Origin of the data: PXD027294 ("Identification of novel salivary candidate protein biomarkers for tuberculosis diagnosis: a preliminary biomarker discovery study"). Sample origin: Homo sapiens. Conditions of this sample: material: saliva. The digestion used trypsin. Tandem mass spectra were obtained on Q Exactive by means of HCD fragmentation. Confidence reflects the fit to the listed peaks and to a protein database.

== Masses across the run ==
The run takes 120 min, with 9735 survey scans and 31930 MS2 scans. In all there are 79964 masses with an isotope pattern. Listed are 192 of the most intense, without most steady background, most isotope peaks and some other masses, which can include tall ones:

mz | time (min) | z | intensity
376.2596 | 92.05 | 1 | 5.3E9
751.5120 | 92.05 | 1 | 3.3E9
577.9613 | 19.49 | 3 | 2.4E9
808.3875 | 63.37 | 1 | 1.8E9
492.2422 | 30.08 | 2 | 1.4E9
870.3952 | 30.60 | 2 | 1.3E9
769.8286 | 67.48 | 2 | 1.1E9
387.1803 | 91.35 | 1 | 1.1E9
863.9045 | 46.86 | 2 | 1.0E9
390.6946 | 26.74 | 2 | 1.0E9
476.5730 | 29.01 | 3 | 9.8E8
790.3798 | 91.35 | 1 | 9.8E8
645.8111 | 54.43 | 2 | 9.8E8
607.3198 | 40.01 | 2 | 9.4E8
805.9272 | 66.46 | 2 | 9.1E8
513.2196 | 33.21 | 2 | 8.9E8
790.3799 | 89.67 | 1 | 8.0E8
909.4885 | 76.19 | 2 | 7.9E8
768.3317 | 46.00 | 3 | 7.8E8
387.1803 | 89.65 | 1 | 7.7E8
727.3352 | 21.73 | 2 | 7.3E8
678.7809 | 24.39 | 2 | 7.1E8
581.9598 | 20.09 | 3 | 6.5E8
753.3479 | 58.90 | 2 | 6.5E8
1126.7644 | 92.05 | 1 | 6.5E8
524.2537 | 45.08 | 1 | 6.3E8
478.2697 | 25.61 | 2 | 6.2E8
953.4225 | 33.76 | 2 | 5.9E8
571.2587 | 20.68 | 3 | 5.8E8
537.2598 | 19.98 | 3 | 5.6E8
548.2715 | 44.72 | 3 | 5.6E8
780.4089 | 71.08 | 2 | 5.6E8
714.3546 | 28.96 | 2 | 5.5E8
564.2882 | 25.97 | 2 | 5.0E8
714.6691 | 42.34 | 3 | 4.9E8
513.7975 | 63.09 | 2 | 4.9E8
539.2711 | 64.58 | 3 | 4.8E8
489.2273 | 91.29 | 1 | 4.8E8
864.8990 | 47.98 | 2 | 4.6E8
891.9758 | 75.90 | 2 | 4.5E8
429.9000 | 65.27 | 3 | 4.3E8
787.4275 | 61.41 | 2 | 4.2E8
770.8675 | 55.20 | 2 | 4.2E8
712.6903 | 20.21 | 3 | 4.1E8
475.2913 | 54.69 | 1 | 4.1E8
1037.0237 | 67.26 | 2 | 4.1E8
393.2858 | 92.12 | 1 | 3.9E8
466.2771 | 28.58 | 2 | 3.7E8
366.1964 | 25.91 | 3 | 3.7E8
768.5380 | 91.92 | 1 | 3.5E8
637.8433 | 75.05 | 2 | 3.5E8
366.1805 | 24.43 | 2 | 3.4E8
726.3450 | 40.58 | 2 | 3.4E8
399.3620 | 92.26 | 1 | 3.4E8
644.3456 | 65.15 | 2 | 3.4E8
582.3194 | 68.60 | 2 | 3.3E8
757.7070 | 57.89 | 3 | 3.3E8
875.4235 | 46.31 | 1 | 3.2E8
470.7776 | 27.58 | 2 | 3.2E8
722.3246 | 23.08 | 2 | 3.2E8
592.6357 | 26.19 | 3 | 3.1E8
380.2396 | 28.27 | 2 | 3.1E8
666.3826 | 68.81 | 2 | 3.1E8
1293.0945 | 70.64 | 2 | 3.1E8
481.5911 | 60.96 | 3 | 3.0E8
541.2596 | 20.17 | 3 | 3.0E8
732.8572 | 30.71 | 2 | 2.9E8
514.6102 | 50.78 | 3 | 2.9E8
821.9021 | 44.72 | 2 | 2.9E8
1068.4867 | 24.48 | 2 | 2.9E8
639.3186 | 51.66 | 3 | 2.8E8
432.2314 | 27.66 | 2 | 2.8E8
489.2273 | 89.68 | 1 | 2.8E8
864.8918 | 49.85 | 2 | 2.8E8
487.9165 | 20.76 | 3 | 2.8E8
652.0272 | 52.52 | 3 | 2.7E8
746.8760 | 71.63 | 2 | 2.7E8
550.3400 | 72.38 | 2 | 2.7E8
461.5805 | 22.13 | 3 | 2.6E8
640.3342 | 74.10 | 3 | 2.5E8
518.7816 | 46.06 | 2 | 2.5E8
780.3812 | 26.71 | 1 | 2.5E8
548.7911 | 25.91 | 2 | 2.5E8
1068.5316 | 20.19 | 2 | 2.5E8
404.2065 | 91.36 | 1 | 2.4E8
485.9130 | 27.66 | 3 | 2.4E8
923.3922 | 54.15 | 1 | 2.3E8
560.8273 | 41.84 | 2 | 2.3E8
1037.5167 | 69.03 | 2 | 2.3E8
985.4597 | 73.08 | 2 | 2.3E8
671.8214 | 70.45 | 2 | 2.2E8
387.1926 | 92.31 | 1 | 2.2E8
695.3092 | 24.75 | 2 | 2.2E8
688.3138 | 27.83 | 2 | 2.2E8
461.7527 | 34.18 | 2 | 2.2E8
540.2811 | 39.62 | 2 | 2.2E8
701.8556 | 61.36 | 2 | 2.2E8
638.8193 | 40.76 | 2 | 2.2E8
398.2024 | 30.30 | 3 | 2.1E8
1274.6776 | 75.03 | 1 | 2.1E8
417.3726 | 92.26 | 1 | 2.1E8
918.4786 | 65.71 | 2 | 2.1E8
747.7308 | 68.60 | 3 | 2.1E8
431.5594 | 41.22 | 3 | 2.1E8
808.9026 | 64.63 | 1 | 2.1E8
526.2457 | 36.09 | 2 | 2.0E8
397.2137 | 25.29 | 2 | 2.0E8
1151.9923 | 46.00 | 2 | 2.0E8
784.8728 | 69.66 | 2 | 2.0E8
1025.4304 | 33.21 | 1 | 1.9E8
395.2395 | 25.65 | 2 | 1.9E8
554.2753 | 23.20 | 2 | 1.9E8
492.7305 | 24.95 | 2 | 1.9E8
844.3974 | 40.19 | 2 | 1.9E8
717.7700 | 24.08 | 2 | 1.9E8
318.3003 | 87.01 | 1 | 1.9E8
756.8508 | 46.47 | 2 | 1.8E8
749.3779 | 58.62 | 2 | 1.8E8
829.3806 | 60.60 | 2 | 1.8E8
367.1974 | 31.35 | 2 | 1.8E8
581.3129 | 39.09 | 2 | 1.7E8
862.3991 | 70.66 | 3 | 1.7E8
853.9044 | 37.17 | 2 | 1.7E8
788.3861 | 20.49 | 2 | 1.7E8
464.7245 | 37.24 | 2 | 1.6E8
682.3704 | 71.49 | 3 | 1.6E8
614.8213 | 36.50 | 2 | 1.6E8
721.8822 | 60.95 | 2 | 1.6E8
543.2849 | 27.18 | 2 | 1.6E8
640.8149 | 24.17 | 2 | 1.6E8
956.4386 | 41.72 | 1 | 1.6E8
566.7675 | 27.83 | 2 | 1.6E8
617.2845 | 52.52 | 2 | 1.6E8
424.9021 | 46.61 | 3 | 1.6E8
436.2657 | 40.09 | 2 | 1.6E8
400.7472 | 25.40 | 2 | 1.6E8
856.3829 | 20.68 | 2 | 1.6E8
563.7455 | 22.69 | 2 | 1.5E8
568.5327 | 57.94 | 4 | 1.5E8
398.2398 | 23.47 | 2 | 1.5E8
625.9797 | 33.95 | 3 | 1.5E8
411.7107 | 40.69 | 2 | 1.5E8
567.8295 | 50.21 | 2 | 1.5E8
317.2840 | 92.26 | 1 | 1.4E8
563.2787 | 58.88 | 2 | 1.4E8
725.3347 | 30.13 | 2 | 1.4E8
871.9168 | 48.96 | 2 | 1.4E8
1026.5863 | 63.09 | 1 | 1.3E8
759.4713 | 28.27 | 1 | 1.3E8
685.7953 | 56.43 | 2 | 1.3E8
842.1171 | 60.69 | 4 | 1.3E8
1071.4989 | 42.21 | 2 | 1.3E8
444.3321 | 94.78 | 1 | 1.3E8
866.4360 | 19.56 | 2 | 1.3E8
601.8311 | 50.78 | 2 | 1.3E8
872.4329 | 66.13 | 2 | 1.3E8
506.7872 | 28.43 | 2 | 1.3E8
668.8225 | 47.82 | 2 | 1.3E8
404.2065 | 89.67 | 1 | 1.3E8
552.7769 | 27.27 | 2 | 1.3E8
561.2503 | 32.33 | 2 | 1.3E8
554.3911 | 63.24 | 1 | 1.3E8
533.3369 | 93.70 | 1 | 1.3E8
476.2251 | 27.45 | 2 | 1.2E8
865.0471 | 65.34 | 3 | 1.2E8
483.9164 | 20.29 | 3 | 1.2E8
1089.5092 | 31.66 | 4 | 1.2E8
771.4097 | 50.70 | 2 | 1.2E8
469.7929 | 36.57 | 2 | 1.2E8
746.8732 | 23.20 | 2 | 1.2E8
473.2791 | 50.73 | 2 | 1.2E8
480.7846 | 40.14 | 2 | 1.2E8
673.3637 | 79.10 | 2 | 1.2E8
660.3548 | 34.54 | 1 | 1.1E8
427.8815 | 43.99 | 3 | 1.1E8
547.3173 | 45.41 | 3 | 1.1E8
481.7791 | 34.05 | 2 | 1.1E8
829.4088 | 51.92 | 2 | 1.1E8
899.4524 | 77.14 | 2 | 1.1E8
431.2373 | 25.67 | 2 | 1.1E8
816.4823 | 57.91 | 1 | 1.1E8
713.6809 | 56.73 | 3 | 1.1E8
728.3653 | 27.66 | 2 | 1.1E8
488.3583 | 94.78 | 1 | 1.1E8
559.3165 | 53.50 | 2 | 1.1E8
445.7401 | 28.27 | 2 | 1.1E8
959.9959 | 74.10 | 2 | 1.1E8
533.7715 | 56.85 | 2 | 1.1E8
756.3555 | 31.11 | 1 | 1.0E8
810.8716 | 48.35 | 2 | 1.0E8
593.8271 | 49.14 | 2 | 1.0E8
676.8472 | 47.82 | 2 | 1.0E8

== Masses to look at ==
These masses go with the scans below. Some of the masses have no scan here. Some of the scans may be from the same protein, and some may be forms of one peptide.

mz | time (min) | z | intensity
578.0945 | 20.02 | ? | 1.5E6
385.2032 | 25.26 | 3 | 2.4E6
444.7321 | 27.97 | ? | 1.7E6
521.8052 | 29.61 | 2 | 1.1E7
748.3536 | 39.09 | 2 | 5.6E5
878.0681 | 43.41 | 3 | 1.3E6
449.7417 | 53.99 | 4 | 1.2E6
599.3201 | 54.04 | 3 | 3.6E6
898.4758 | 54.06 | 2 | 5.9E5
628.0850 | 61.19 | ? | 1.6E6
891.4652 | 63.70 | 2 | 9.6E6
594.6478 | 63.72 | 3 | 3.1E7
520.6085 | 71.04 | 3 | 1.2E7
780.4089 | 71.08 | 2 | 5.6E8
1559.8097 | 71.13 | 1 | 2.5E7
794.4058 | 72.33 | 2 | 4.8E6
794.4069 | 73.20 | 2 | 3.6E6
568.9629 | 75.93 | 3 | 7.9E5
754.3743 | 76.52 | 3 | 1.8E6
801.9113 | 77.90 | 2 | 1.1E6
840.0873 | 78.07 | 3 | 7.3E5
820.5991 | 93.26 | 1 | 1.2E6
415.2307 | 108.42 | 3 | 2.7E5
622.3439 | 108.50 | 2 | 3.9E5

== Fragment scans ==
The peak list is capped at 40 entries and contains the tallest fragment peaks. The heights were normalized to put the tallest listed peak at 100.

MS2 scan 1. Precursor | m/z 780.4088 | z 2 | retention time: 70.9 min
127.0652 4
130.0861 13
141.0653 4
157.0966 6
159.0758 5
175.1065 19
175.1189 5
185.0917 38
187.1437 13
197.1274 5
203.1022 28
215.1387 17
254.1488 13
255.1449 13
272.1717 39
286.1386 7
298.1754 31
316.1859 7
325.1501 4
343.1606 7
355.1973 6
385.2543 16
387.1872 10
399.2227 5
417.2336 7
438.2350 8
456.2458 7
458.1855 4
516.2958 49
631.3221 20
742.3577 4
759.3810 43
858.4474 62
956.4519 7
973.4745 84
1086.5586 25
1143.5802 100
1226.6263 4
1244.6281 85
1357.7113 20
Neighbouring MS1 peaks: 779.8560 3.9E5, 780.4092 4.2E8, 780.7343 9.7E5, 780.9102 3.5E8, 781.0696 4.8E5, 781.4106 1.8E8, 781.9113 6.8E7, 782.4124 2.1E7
Fragment matches: 175.12 is y1 +R, 272.17 is y2 +P, 385.25 is y3 +L, 516.30 is y4 +M, 631.32 is y5 +D, 759.38 is y6 +Q, 858.45 is y7 +V, 973.47 is y8 +D, 1086.56 is y9 +L, 1143.58 is y10 +G, 1244.63 is y11 +T, 1357.71 is y12 +L, 203.10 is b2 +TT, 316.19 is b3 +L, 417.23 is b4 +T, 255.14 is y2-NH3, 742.36 is y6-NH3, 956.45 is y8-NH3, 1226.63 is y11-H2O, 185.09 is b2-H2O, 298.18 is b3-H2O, 399.22 is b4-H2O, 456.25 is b5-H2O, 175.11 is a2, 141.07 is int. TG-H2O, 159.08 is int. TG, 187.14 is int. TL-CO, 197.13 is int. TL-H2O, 215.14 is int. TL, 286.14 is int. GLD, 343.16 is int. DVQ, 387.19 is int. TGLD, 458.19 is int. DVQD
Top candidate: TTLTGLDVQDMLPR 0.99

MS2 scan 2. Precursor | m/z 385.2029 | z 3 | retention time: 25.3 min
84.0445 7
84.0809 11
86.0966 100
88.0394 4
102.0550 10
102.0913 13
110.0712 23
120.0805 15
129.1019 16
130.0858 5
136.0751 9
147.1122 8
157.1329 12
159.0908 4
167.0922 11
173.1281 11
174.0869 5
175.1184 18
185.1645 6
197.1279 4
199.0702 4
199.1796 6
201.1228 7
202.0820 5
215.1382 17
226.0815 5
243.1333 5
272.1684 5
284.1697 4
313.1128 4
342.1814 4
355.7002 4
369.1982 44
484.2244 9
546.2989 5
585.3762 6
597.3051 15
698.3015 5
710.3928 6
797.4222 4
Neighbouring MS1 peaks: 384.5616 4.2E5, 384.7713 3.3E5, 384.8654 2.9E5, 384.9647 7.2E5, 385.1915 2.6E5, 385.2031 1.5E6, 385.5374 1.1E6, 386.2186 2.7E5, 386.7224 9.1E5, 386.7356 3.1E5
Fragment matches: 175.12 is y1 +R, 369.20 is y2 +H(+57.02), 484.22 is y3 +D, 597.31 is y4 +L, 710.39 is y5 +L, 355.70 is y5++, 797.42 is y6 +S, 243.13 is b2 +LE, 215.14 is a2, 173.13 is int. SL-CO, 174.09 is int. NS-CO, 201.12 is int. SL, 202.08 is int. NS, 84.04 is immonium E-H2O, 86.10 is immonium L/I, 88.04 is immonium D, 102.06 is immonium E, 110.07 is immonium H
Top candidate: LENSLLDH(+57.02)R 0.90

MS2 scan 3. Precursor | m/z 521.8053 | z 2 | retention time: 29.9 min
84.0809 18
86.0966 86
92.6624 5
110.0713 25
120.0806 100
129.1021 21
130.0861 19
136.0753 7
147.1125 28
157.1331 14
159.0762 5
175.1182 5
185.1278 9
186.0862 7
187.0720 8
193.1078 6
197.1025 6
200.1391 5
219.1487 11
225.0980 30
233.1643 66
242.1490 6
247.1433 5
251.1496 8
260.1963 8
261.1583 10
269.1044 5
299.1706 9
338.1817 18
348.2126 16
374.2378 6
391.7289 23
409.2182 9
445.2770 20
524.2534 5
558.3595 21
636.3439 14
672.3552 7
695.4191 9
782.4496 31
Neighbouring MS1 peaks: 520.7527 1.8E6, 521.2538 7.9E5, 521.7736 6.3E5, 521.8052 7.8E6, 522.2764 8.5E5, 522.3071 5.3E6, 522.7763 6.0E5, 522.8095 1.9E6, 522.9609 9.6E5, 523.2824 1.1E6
Fragment matches: 147.11 is y1 +K, 260.20 is y2 +I, 374.24 is y3 +N, 445.28 is y4 +A, 558.36 is y5 +L, 695.42 is y6 +H, 348.21 is y6++, 782.45 is y7 +S, 391.73 is y7++, 261.16 is b2 +FI, 129.10 is y1-H2O, 130.09 is y1-NH3, 233.16 is a2, 157.13 is int. LA-CO, 185.13 is int. LA, 186.09 is int. AN, 197.10 is int. SH-CO, 225.10 is int. SH, 251.15 is int. HL, 299.17 is int. LAN, 338.18 is int. ISH, 409.22 is int. SHLA, 84.08 is immonium K-NH3, 86.10 is immonium L/I, 110.07 is immonium H, 120.08 is immonium F
Top candidate: FISHLANIK 0.99

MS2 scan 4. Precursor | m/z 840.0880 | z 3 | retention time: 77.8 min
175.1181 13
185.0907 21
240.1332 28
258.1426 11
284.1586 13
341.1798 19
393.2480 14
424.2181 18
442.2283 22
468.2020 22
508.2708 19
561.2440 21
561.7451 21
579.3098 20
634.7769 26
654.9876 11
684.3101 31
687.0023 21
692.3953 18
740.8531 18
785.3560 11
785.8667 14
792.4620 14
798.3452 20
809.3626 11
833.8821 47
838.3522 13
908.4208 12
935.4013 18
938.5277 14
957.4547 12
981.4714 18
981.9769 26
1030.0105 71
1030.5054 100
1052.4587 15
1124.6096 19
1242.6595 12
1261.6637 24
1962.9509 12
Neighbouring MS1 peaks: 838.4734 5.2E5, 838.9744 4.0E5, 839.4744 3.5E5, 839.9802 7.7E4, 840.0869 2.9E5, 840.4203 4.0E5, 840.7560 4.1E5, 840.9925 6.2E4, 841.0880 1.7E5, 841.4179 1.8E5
Fragment matches: 393.25 is y3 +FVK, 508.27 is y4 +D, 579.31 is y5 +A, 692.40 is y6 +L, 938.53 is y8 +FV, 1124.61 is y9 +W, 1261.66 is y10 +H, 981.47 is y16++, 1030.01 is y17++ +P, 258.14 is b3 +GSL, 240.13 is b3-H2O, 341.18 is b4-H2O, 442.23 is b5-H2O, 981.98 is y16++ isotope, 1030.51 is y17++ isotope
Top candidate: GSLTTPPC(+57.02)TENVHWFVLADFVK 0.90

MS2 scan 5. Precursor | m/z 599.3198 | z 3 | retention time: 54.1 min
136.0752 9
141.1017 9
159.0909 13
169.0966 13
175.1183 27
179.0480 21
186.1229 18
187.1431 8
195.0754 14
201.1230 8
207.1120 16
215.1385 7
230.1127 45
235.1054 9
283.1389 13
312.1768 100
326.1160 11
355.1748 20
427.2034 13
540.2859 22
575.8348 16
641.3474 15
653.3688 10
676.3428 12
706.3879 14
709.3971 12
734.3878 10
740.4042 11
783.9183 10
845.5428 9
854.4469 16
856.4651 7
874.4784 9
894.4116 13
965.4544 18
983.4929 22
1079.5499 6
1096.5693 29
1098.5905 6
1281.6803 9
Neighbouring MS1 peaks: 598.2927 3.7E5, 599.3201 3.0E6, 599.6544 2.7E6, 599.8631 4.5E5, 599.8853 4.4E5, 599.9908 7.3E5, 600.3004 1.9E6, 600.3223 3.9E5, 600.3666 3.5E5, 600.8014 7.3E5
Fragment matches: 175.12 is y1 +R, 312.18 is y2 +H, 427.20 is y3 +D, 540.29 is y4 +L, 653.37 is y5 +L, 740.40 is y6 +S, 854.45 is y7 +N, 983.49 is y8 +E, 1096.57 is y9 +L, 1281.68 is y10 +K(+57.02), 641.35 is y10++, 734.39 is y11++ +W, 783.92 is y12++ +V, 230.11 is b2 +TQ, 1079.55 is y9-NH3, 201.12 is int. SL, 159.09 is immonium W
Top candidate: TQVWK(+57.02)LENSLLDHR 0.90

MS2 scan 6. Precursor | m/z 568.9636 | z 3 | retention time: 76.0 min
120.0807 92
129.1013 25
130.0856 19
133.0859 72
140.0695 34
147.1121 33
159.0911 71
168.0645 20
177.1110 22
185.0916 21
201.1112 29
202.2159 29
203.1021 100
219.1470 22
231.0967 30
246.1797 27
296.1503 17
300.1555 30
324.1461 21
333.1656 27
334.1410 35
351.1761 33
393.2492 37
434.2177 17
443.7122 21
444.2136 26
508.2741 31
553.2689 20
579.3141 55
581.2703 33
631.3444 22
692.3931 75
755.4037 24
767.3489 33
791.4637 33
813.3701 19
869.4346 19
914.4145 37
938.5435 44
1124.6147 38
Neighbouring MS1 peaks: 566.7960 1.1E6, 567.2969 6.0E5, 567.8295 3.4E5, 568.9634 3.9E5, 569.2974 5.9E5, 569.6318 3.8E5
Compared with scan 4, the neutral mass is about 813.37 Da lighter. The peaks in common include scan 4's y3, y4, y5, y6, y8 and y9.
Fragment matches: 147.11 is y1 +K, 246.18 is y2 +V, 393.25 is y3 +F, 508.27 is y4 +D, 579.31 is y5 +A, 692.39 is y6 +L, 791.46 is y7 +V, 938.54 is y8 +F, 1124.61 is y9 +W, 631.34 is y10++ +H, 231.10 is b2 +TE, 444.21 is b4 +NV, 581.27 is b5 +H, 767.35 is b6 +W, 914.41 is b7 +F, 129.10 is y1-H2O, 130.09 is y1-NH3, 203.10 is a2, 553.27 is a5, 296.15 is int. HW-CO, 300.16 is int. LAD, 324.15 is int. HW, 334.14 is int. ADF, 351.18 is int. NVH, 120.08 is immonium F, 159.09 is immonium W
Top candidate: TENVHWFVLADFVK 0.99

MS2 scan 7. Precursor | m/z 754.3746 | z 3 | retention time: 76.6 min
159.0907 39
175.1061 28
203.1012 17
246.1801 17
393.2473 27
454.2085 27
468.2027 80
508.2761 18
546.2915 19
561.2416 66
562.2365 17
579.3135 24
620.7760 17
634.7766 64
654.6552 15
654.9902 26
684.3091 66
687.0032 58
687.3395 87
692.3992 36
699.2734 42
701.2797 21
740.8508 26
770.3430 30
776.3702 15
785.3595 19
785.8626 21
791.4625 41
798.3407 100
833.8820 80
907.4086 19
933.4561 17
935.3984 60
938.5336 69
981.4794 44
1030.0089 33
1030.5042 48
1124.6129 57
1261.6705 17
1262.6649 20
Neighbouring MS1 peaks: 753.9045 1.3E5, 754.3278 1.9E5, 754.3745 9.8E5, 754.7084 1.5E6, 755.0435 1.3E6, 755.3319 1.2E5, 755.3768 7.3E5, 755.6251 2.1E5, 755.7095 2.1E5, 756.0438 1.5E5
Compared with scan 4, the neutral mass is about 257.14 Da lighter. The peaks in common include that scan's y4, y5, y6, y8, y9, y10, y16++ and y17++.
Fragment matches: 246.18 is y2 +VK, 393.25 is y3 +F, 508.28 is y4 +D, 579.31 is y5 +A, 692.40 is y6 +L, 791.46 is y7 +V, 938.53 is y8 +F, 1124.61 is y9 +W, 1261.67 is y10 +H, 981.48 is y16++, 654.66 is y16+++, 1030.01 is y17++ +P, 687.00 is y17+++, 203.10 is b2 +TT, 785.36 is b13++, 175.11 is a2, 699.27 is int. PPC(+57.02)TEN, 159.09 is immonium W, 654.99 is y16+++ isotope, 687.34 is y17+++ isotope, 785.86 is b13++ isotope, 1030.50 is y17++ isotope, 1262.66 is y10 isotope
Top candidate: TTPPC(+57.02)TENVHWFVLADFVK 0.99

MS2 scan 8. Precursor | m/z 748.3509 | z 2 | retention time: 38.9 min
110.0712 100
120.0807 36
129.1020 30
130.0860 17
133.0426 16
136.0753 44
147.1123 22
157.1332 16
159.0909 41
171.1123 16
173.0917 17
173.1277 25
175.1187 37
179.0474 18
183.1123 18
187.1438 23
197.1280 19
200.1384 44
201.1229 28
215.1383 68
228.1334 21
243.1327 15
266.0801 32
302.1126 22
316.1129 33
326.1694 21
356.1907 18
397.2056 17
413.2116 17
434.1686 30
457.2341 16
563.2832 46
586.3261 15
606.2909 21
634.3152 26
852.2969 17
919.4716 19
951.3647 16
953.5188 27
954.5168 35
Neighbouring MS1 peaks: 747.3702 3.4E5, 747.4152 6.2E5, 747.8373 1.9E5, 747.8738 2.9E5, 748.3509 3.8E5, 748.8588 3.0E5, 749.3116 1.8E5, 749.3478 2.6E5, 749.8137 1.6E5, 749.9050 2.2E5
Fragment matches: 413.21 is y4, 228.13 is b2 +NL, 356.19 is b3 +Q, 201.12 is y2-H2O, 200.14 is a2, 110.07 is immonium H, 136.08 is immonium Y
Top candidate: NLQHYYTYHGSL 0.25 / anything else 0.75

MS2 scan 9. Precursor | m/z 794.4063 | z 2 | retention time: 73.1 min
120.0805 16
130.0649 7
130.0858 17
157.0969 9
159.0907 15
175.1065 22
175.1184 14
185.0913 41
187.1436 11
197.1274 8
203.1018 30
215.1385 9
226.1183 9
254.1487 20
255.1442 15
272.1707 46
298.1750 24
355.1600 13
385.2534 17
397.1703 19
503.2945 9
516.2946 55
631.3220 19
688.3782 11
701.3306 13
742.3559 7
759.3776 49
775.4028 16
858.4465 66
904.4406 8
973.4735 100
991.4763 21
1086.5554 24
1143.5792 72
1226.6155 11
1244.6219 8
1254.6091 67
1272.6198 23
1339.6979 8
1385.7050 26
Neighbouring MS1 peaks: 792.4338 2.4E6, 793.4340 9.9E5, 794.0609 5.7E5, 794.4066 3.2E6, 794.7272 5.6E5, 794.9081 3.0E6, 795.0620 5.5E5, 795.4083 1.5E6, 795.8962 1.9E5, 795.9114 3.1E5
Compared with scan 1, this peptide measures about 27.99 Da heavier. The peaks in common include scan 1's y3, y4, y5, y6, y7, y8, y9 and y10. Shifted by that mass: that scan's y11 to 1272.62, y12 to 1385.71.
Fragment matches: 175.12 is y1 +R, 272.17 is y2 +P, 385.25 is y3 +L, 516.29 is y4 +M, 631.32 is y5 +D, 759.38 is y6 +Q, 858.45 is y7 +V, 973.47 is y8 +D, 1086.56 is y9 +L, 1143.58 is y10 +G, 1272.62 is y11 +T(+27.99), 1385.71 is y12 +L, 203.10 is b2 +TT, 255.14 is y2-NH3, 742.36 is y6-NH3, 1254.61 is y11-H2O, 185.09 is b2-H2O, 298.18 is b3-H2O, 175.11 is a2, 187.14 is int. TL-CO, 197.13 is int. TL-H2O, 215.14 is int. TL
Top candidate: TTLT(+27.99)GLDVQDMLPR 0.90

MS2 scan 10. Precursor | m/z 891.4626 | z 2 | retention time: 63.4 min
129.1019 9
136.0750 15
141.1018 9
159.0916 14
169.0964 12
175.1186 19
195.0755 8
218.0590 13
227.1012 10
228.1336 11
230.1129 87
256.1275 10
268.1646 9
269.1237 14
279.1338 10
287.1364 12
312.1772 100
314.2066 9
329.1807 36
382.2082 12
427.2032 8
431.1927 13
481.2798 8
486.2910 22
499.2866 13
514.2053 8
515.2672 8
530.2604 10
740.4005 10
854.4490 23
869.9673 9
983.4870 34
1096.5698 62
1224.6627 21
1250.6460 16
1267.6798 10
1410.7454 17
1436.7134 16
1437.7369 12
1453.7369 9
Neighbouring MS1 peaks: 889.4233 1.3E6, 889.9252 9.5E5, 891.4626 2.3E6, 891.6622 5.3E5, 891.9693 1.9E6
Against scan 5, this peptide measures about 14.03 Da lighter. The peaks in common include that scan's b2, y1, y2, y3, y6, y7, y8 and y9. Shifted by that mass: that scan's y10 to 1267.68.
Fragment matches: 175.12 is y1 +R, 312.18 is y2 +H, 427.20 is y3 +D, 740.40 is y6 +SLL, 854.45 is y7 +N, 983.49 is y8 +E, 1096.57 is y9 +L, 1267.68 is y10 +K(+43.01), 1453.74 is y11 +W, 230.11 is b2 +TQ, 329.18 is b3 +V, 1250.65 is y10-NH3, 1436.71 is y11-NH3, 228.13 is int. QV, 314.21 is int. SLL, 159.09 is immonium W
Top candidate: TQVWK(+43.01)LENSLLDHR 0.90

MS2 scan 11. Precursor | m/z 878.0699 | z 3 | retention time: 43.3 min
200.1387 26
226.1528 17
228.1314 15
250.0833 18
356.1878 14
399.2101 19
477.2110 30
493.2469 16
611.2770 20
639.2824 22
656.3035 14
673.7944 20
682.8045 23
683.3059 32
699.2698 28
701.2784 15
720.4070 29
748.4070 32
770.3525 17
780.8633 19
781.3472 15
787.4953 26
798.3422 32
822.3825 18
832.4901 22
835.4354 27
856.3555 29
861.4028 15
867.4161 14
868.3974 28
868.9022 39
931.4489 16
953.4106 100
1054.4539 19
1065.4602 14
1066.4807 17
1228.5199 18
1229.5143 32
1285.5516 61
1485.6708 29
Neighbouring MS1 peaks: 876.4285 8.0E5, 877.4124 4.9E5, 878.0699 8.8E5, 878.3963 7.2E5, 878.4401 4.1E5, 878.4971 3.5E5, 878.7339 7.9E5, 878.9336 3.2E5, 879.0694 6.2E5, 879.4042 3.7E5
Fragment matches: 856.36 is y7, 953.41 is y8 +P, 477.21 is y8++, 1054.45 is y9 +T, 228.13 is b2 +NL, 356.19 is b3 +Q, 493.25 is b4 +H, 656.30 is b5 +Y, 639.28 is b10++, 682.80 is b11++ +S, 1065.46 is b8-H2O, 1066.48 is b8-NH3, 673.79 is b11-H2O++, 780.86 is b13-H2O++, 781.35 is b13-NH3++, 200.14 is a2, 699.27 is int. PPC(+57.02)TEN, 683.31 is b11++ isotope
Top candidate: NLQHYYTYHGSLTTPPC(+57.02)TENVH 0.90

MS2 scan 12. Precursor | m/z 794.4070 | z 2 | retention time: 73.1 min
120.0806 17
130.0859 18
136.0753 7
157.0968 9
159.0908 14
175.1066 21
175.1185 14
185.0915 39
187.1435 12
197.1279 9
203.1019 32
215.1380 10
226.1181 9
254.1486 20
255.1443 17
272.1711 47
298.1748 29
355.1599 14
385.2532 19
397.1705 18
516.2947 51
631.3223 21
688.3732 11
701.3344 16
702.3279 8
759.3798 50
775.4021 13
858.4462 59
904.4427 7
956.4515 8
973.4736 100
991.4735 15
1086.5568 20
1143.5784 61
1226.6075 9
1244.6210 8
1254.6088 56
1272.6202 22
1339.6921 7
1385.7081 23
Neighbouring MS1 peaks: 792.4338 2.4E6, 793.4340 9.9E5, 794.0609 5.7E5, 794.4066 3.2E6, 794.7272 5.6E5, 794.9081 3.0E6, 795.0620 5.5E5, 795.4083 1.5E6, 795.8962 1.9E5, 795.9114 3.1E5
The same precursor as scan 9 and at about the same time. Shared peaks include scan 9's y5, y6, y7, y8, y9, y10, y11 and y12.
Fragment matches: 175.12 is y1 +R, 272.17 is y2 +P, 385.25 is y3 +L, 516.29 is y4 +M, 631.32 is y5 +D, 759.38 is y6 +Q, 858.45 is y7 +V, 973.47 is y8 +D, 1086.56 is y9 +L, 1143.58 is y10 +G, 1272.62 is y11 +T(+27.99), 1385.71 is y12 +L, 203.10 is b2 +TT, 255.14 is y2-NH3, 956.45 is y8-NH3, 1254.61 is y11-H2O, 185.09 is b2-H2O, 298.17 is b3-H2O, 175.11 is a2, 187.14 is int. TL-CO, 197.13 is int. TL-H2O, 215.14 is int. TL
Top candidate: TTLT(+27.99)GLDVQDMLPR 0.90

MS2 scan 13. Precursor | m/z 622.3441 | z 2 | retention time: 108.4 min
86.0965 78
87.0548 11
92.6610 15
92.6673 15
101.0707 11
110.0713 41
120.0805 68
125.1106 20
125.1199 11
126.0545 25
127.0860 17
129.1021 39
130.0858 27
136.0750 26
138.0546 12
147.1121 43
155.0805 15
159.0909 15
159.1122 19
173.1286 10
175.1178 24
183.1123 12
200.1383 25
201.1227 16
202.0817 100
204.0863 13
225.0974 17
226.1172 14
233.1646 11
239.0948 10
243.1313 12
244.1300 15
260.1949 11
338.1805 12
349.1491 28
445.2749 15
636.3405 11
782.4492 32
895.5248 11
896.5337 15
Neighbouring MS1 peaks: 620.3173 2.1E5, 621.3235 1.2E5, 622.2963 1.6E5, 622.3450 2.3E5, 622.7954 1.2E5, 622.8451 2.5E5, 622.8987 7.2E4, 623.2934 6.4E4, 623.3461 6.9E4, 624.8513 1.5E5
Relative to scan 3, this peptide measures about 201.08 Da heavier. Recurring here: scan 3's y1, y2, y4 and y7.
Fragment matches: 147.11 is y1 +K, 260.19 is y2 +I, 445.27 is y4 +AN, 782.45 is y7 +SHL, 895.52 is y8 +I, 202.08 is b2 +SN, 349.15 is b3 +F, 129.10 is y1-H2O, 130.09 is y1-NH3, 173.13 is int. IS-CO, 183.11 is int. IS-H2O, 201.12 is int. IS, 225.10 is int. SH, 338.18 is int. ISH, 86.10 is immonium L/I, 87.05 is immonium N, 110.07 is immonium H, 120.08 is immonium F
Top candidate: SNFISHLANIK 0.99

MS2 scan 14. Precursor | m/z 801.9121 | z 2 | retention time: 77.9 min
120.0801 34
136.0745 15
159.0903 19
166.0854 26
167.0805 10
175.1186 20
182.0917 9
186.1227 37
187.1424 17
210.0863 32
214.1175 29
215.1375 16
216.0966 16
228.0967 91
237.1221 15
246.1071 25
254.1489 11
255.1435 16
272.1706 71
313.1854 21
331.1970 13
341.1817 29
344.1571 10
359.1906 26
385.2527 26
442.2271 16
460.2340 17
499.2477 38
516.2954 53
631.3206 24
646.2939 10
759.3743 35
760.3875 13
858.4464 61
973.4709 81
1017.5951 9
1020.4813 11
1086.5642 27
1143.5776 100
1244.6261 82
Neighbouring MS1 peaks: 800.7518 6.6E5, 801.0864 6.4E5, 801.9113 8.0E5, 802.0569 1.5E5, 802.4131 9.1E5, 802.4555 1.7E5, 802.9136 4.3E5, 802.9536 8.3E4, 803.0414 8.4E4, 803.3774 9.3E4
Compared with scan 1, this peptide measures about 43.01 Da heavier. The peaks in common include scan 1's y4, y5, y6, y7, y8, y9, y10 and y11. Moved by the same mass: scan 1's b2 to 246.11, b3 to 359.19, b4 to 460.23.
Fragment matches: 175.12 is y1 +R, 272.17 is y2 +P, 385.25 is y3 +L, 516.30 is y4 +M, 631.32 is y5 +D, 759.37 is y6 +Q, 858.45 is y7 +V, 973.47 is y8 +D, 1086.56 is y9 +L, 1143.58 is y10 +G, 1244.63 is y11 +T, 246.11 is b2 +(+43.01)-TT, 359.19 is b3 +L, 460.23 is b4 +T, 255.14 is y2-NH3, 228.10 is b2-H2O, 341.18 is b3-H2O, 442.23 is b4-H2O, 499.25 is b5-H2O, 331.20 is a3, 187.14 is int. TL-CO, 215.14 is int. TL
Top candidate: (+43.01)-TTLTGLDVQDMLPR 0.90

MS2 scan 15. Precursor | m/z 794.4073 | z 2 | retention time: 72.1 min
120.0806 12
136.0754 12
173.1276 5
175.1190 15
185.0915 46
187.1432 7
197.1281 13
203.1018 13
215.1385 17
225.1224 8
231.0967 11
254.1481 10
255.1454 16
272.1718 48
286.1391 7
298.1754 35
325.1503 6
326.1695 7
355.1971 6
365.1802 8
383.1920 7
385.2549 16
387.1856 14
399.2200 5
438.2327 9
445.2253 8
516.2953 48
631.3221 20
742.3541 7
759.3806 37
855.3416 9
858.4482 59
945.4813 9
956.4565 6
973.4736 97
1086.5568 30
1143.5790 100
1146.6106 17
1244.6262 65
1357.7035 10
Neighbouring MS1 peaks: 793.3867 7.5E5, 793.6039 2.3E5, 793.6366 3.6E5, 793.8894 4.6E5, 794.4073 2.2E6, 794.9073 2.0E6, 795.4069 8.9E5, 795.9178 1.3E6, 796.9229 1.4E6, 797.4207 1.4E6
Fragment matches: 175.12 is y1 +R, 272.17 is y2 +P, 385.25 is y3 +L, 516.30 is y4 +M, 631.32 is y5 +D, 759.38 is y6 +Q, 858.45 is y7 +V, 973.47 is y8 +D, 1086.56 is y9 +L, 1143.58 is y10 +G, 1244.63 is y11 +T, 1357.70 is y12 +L, 231.10 is b2 +T(+27.99)T, 445.23 is b4 +LT, 255.15 is y2-NH3, 742.35 is y6-NH3, 956.46 is y8-NH3, 326.17 is b3-H2O, 203.10 is a2, 187.14 is int. TL-CO, 197.13 is int. TL-H2O, 215.14 is int. TL, 286.14 is int. GLD, 387.19 is int. TGLD
Top candidate: T(+27.99)TLTGLDVQDMLPR 0.35 / TT(+27.99)LTGLDVQDMLPR 0.35 / (+27.99)-TTLTGLDVQDMLPR 0.15 / anything else 0.15

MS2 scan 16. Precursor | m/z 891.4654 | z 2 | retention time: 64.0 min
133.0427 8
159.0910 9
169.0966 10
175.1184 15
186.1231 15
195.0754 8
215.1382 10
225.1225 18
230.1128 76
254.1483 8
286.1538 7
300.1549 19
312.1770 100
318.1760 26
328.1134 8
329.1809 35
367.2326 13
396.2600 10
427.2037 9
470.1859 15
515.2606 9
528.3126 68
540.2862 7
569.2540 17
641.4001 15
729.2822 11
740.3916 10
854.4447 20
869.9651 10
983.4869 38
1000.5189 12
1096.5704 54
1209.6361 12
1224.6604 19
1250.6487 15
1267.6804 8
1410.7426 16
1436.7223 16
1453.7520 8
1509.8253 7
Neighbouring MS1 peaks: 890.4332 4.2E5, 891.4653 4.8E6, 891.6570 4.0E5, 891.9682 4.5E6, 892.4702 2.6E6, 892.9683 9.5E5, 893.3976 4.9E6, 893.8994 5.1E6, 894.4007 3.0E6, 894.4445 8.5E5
The same precursor as scan 10. The peaks in common include that scan's y1, y2, y3, y7, y8, y9, y10 and y11.
Fragment matches: 175.12 is y1 +R, 312.18 is y2 +H, 427.20 is y3 +D, 540.29 is y4 +L, 854.44 is y7 +NSL, 983.49 is y8 +E, 1096.57 is y9 +L, 1267.68 is y10 +K(+43.01), 1453.75 is y11 +W, 230.11 is b2 +TQ, 329.18 is b3 +V, 515.26 is b4 +W, 1250.65 is y10-NH3, 1436.72 is y11-NH3, 286.15 is int. VW, 159.09 is immonium W
Top candidate: TQVWK(+43.01)LENSLLDHR 0.90

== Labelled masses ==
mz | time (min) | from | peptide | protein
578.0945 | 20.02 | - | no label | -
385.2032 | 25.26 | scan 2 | LENSLLDH(+57.02)R | CA6
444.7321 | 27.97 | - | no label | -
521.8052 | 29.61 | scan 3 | FISHLANIK | CA6
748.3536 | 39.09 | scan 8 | NLQHYYTYHGSL (only a guess) | CA6, if the peptide is right
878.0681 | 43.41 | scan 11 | NLQHYYTYHGSLTTPPC(+57.02)TENVH | CA6
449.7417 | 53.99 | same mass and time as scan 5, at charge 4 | TQVWK(+57.02)LENSLLDHR | CA6
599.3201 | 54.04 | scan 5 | TQVWK(+57.02)LENSLLDHR | CA6
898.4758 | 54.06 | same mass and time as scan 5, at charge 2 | TQVWK(+57.02)LENSLLDHR | CA6
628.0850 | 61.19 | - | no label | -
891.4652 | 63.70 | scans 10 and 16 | TQVWK(+43.01)LENSLLDHR | CA6
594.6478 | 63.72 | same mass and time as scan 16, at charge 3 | TQVWK(+43.01)LENSLLDHR | CA6
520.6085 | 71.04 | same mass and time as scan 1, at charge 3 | TTLTGLDVQDMLPR | CA6
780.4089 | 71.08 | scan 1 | TTLTGLDVQDMLPR | CA6
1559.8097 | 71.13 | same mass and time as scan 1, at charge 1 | TTLTGLDVQDMLPR | CA6
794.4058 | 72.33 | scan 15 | T(+27.99)TLTGLDVQDMLPR (only a guess) | CA6, if the peptide is right
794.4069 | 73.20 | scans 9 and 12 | TTLT(+27.99)GLDVQDMLPR | CA6
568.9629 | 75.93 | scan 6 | TENVHWFVLADFVK | CA6
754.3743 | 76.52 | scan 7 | TTPPC(+57.02)TENVHWFVLADFVK | CA6
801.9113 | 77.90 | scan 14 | (+43.01)-TTLTGLDVQDMLPR | CA6
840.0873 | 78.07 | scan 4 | GSLTTPPC(+57.02)TENVHWFVLADFVK | CA6
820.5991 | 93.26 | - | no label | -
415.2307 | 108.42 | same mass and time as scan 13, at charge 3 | SNFISHLANIK | CA6
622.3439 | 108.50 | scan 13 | SNFISHLANIK | CA6

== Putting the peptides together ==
- Scans 1, 2, 3, 4, 5, 6, 7, 9, 10, 11, 12, 13, 14 and 16: 9 peptides of Carbonic anhydrase 6 (CA6, P23280). These scans cover residues 178-188, 194-238 and 242-255 of its 308 residues. Scans 8 and 15 may belong here too.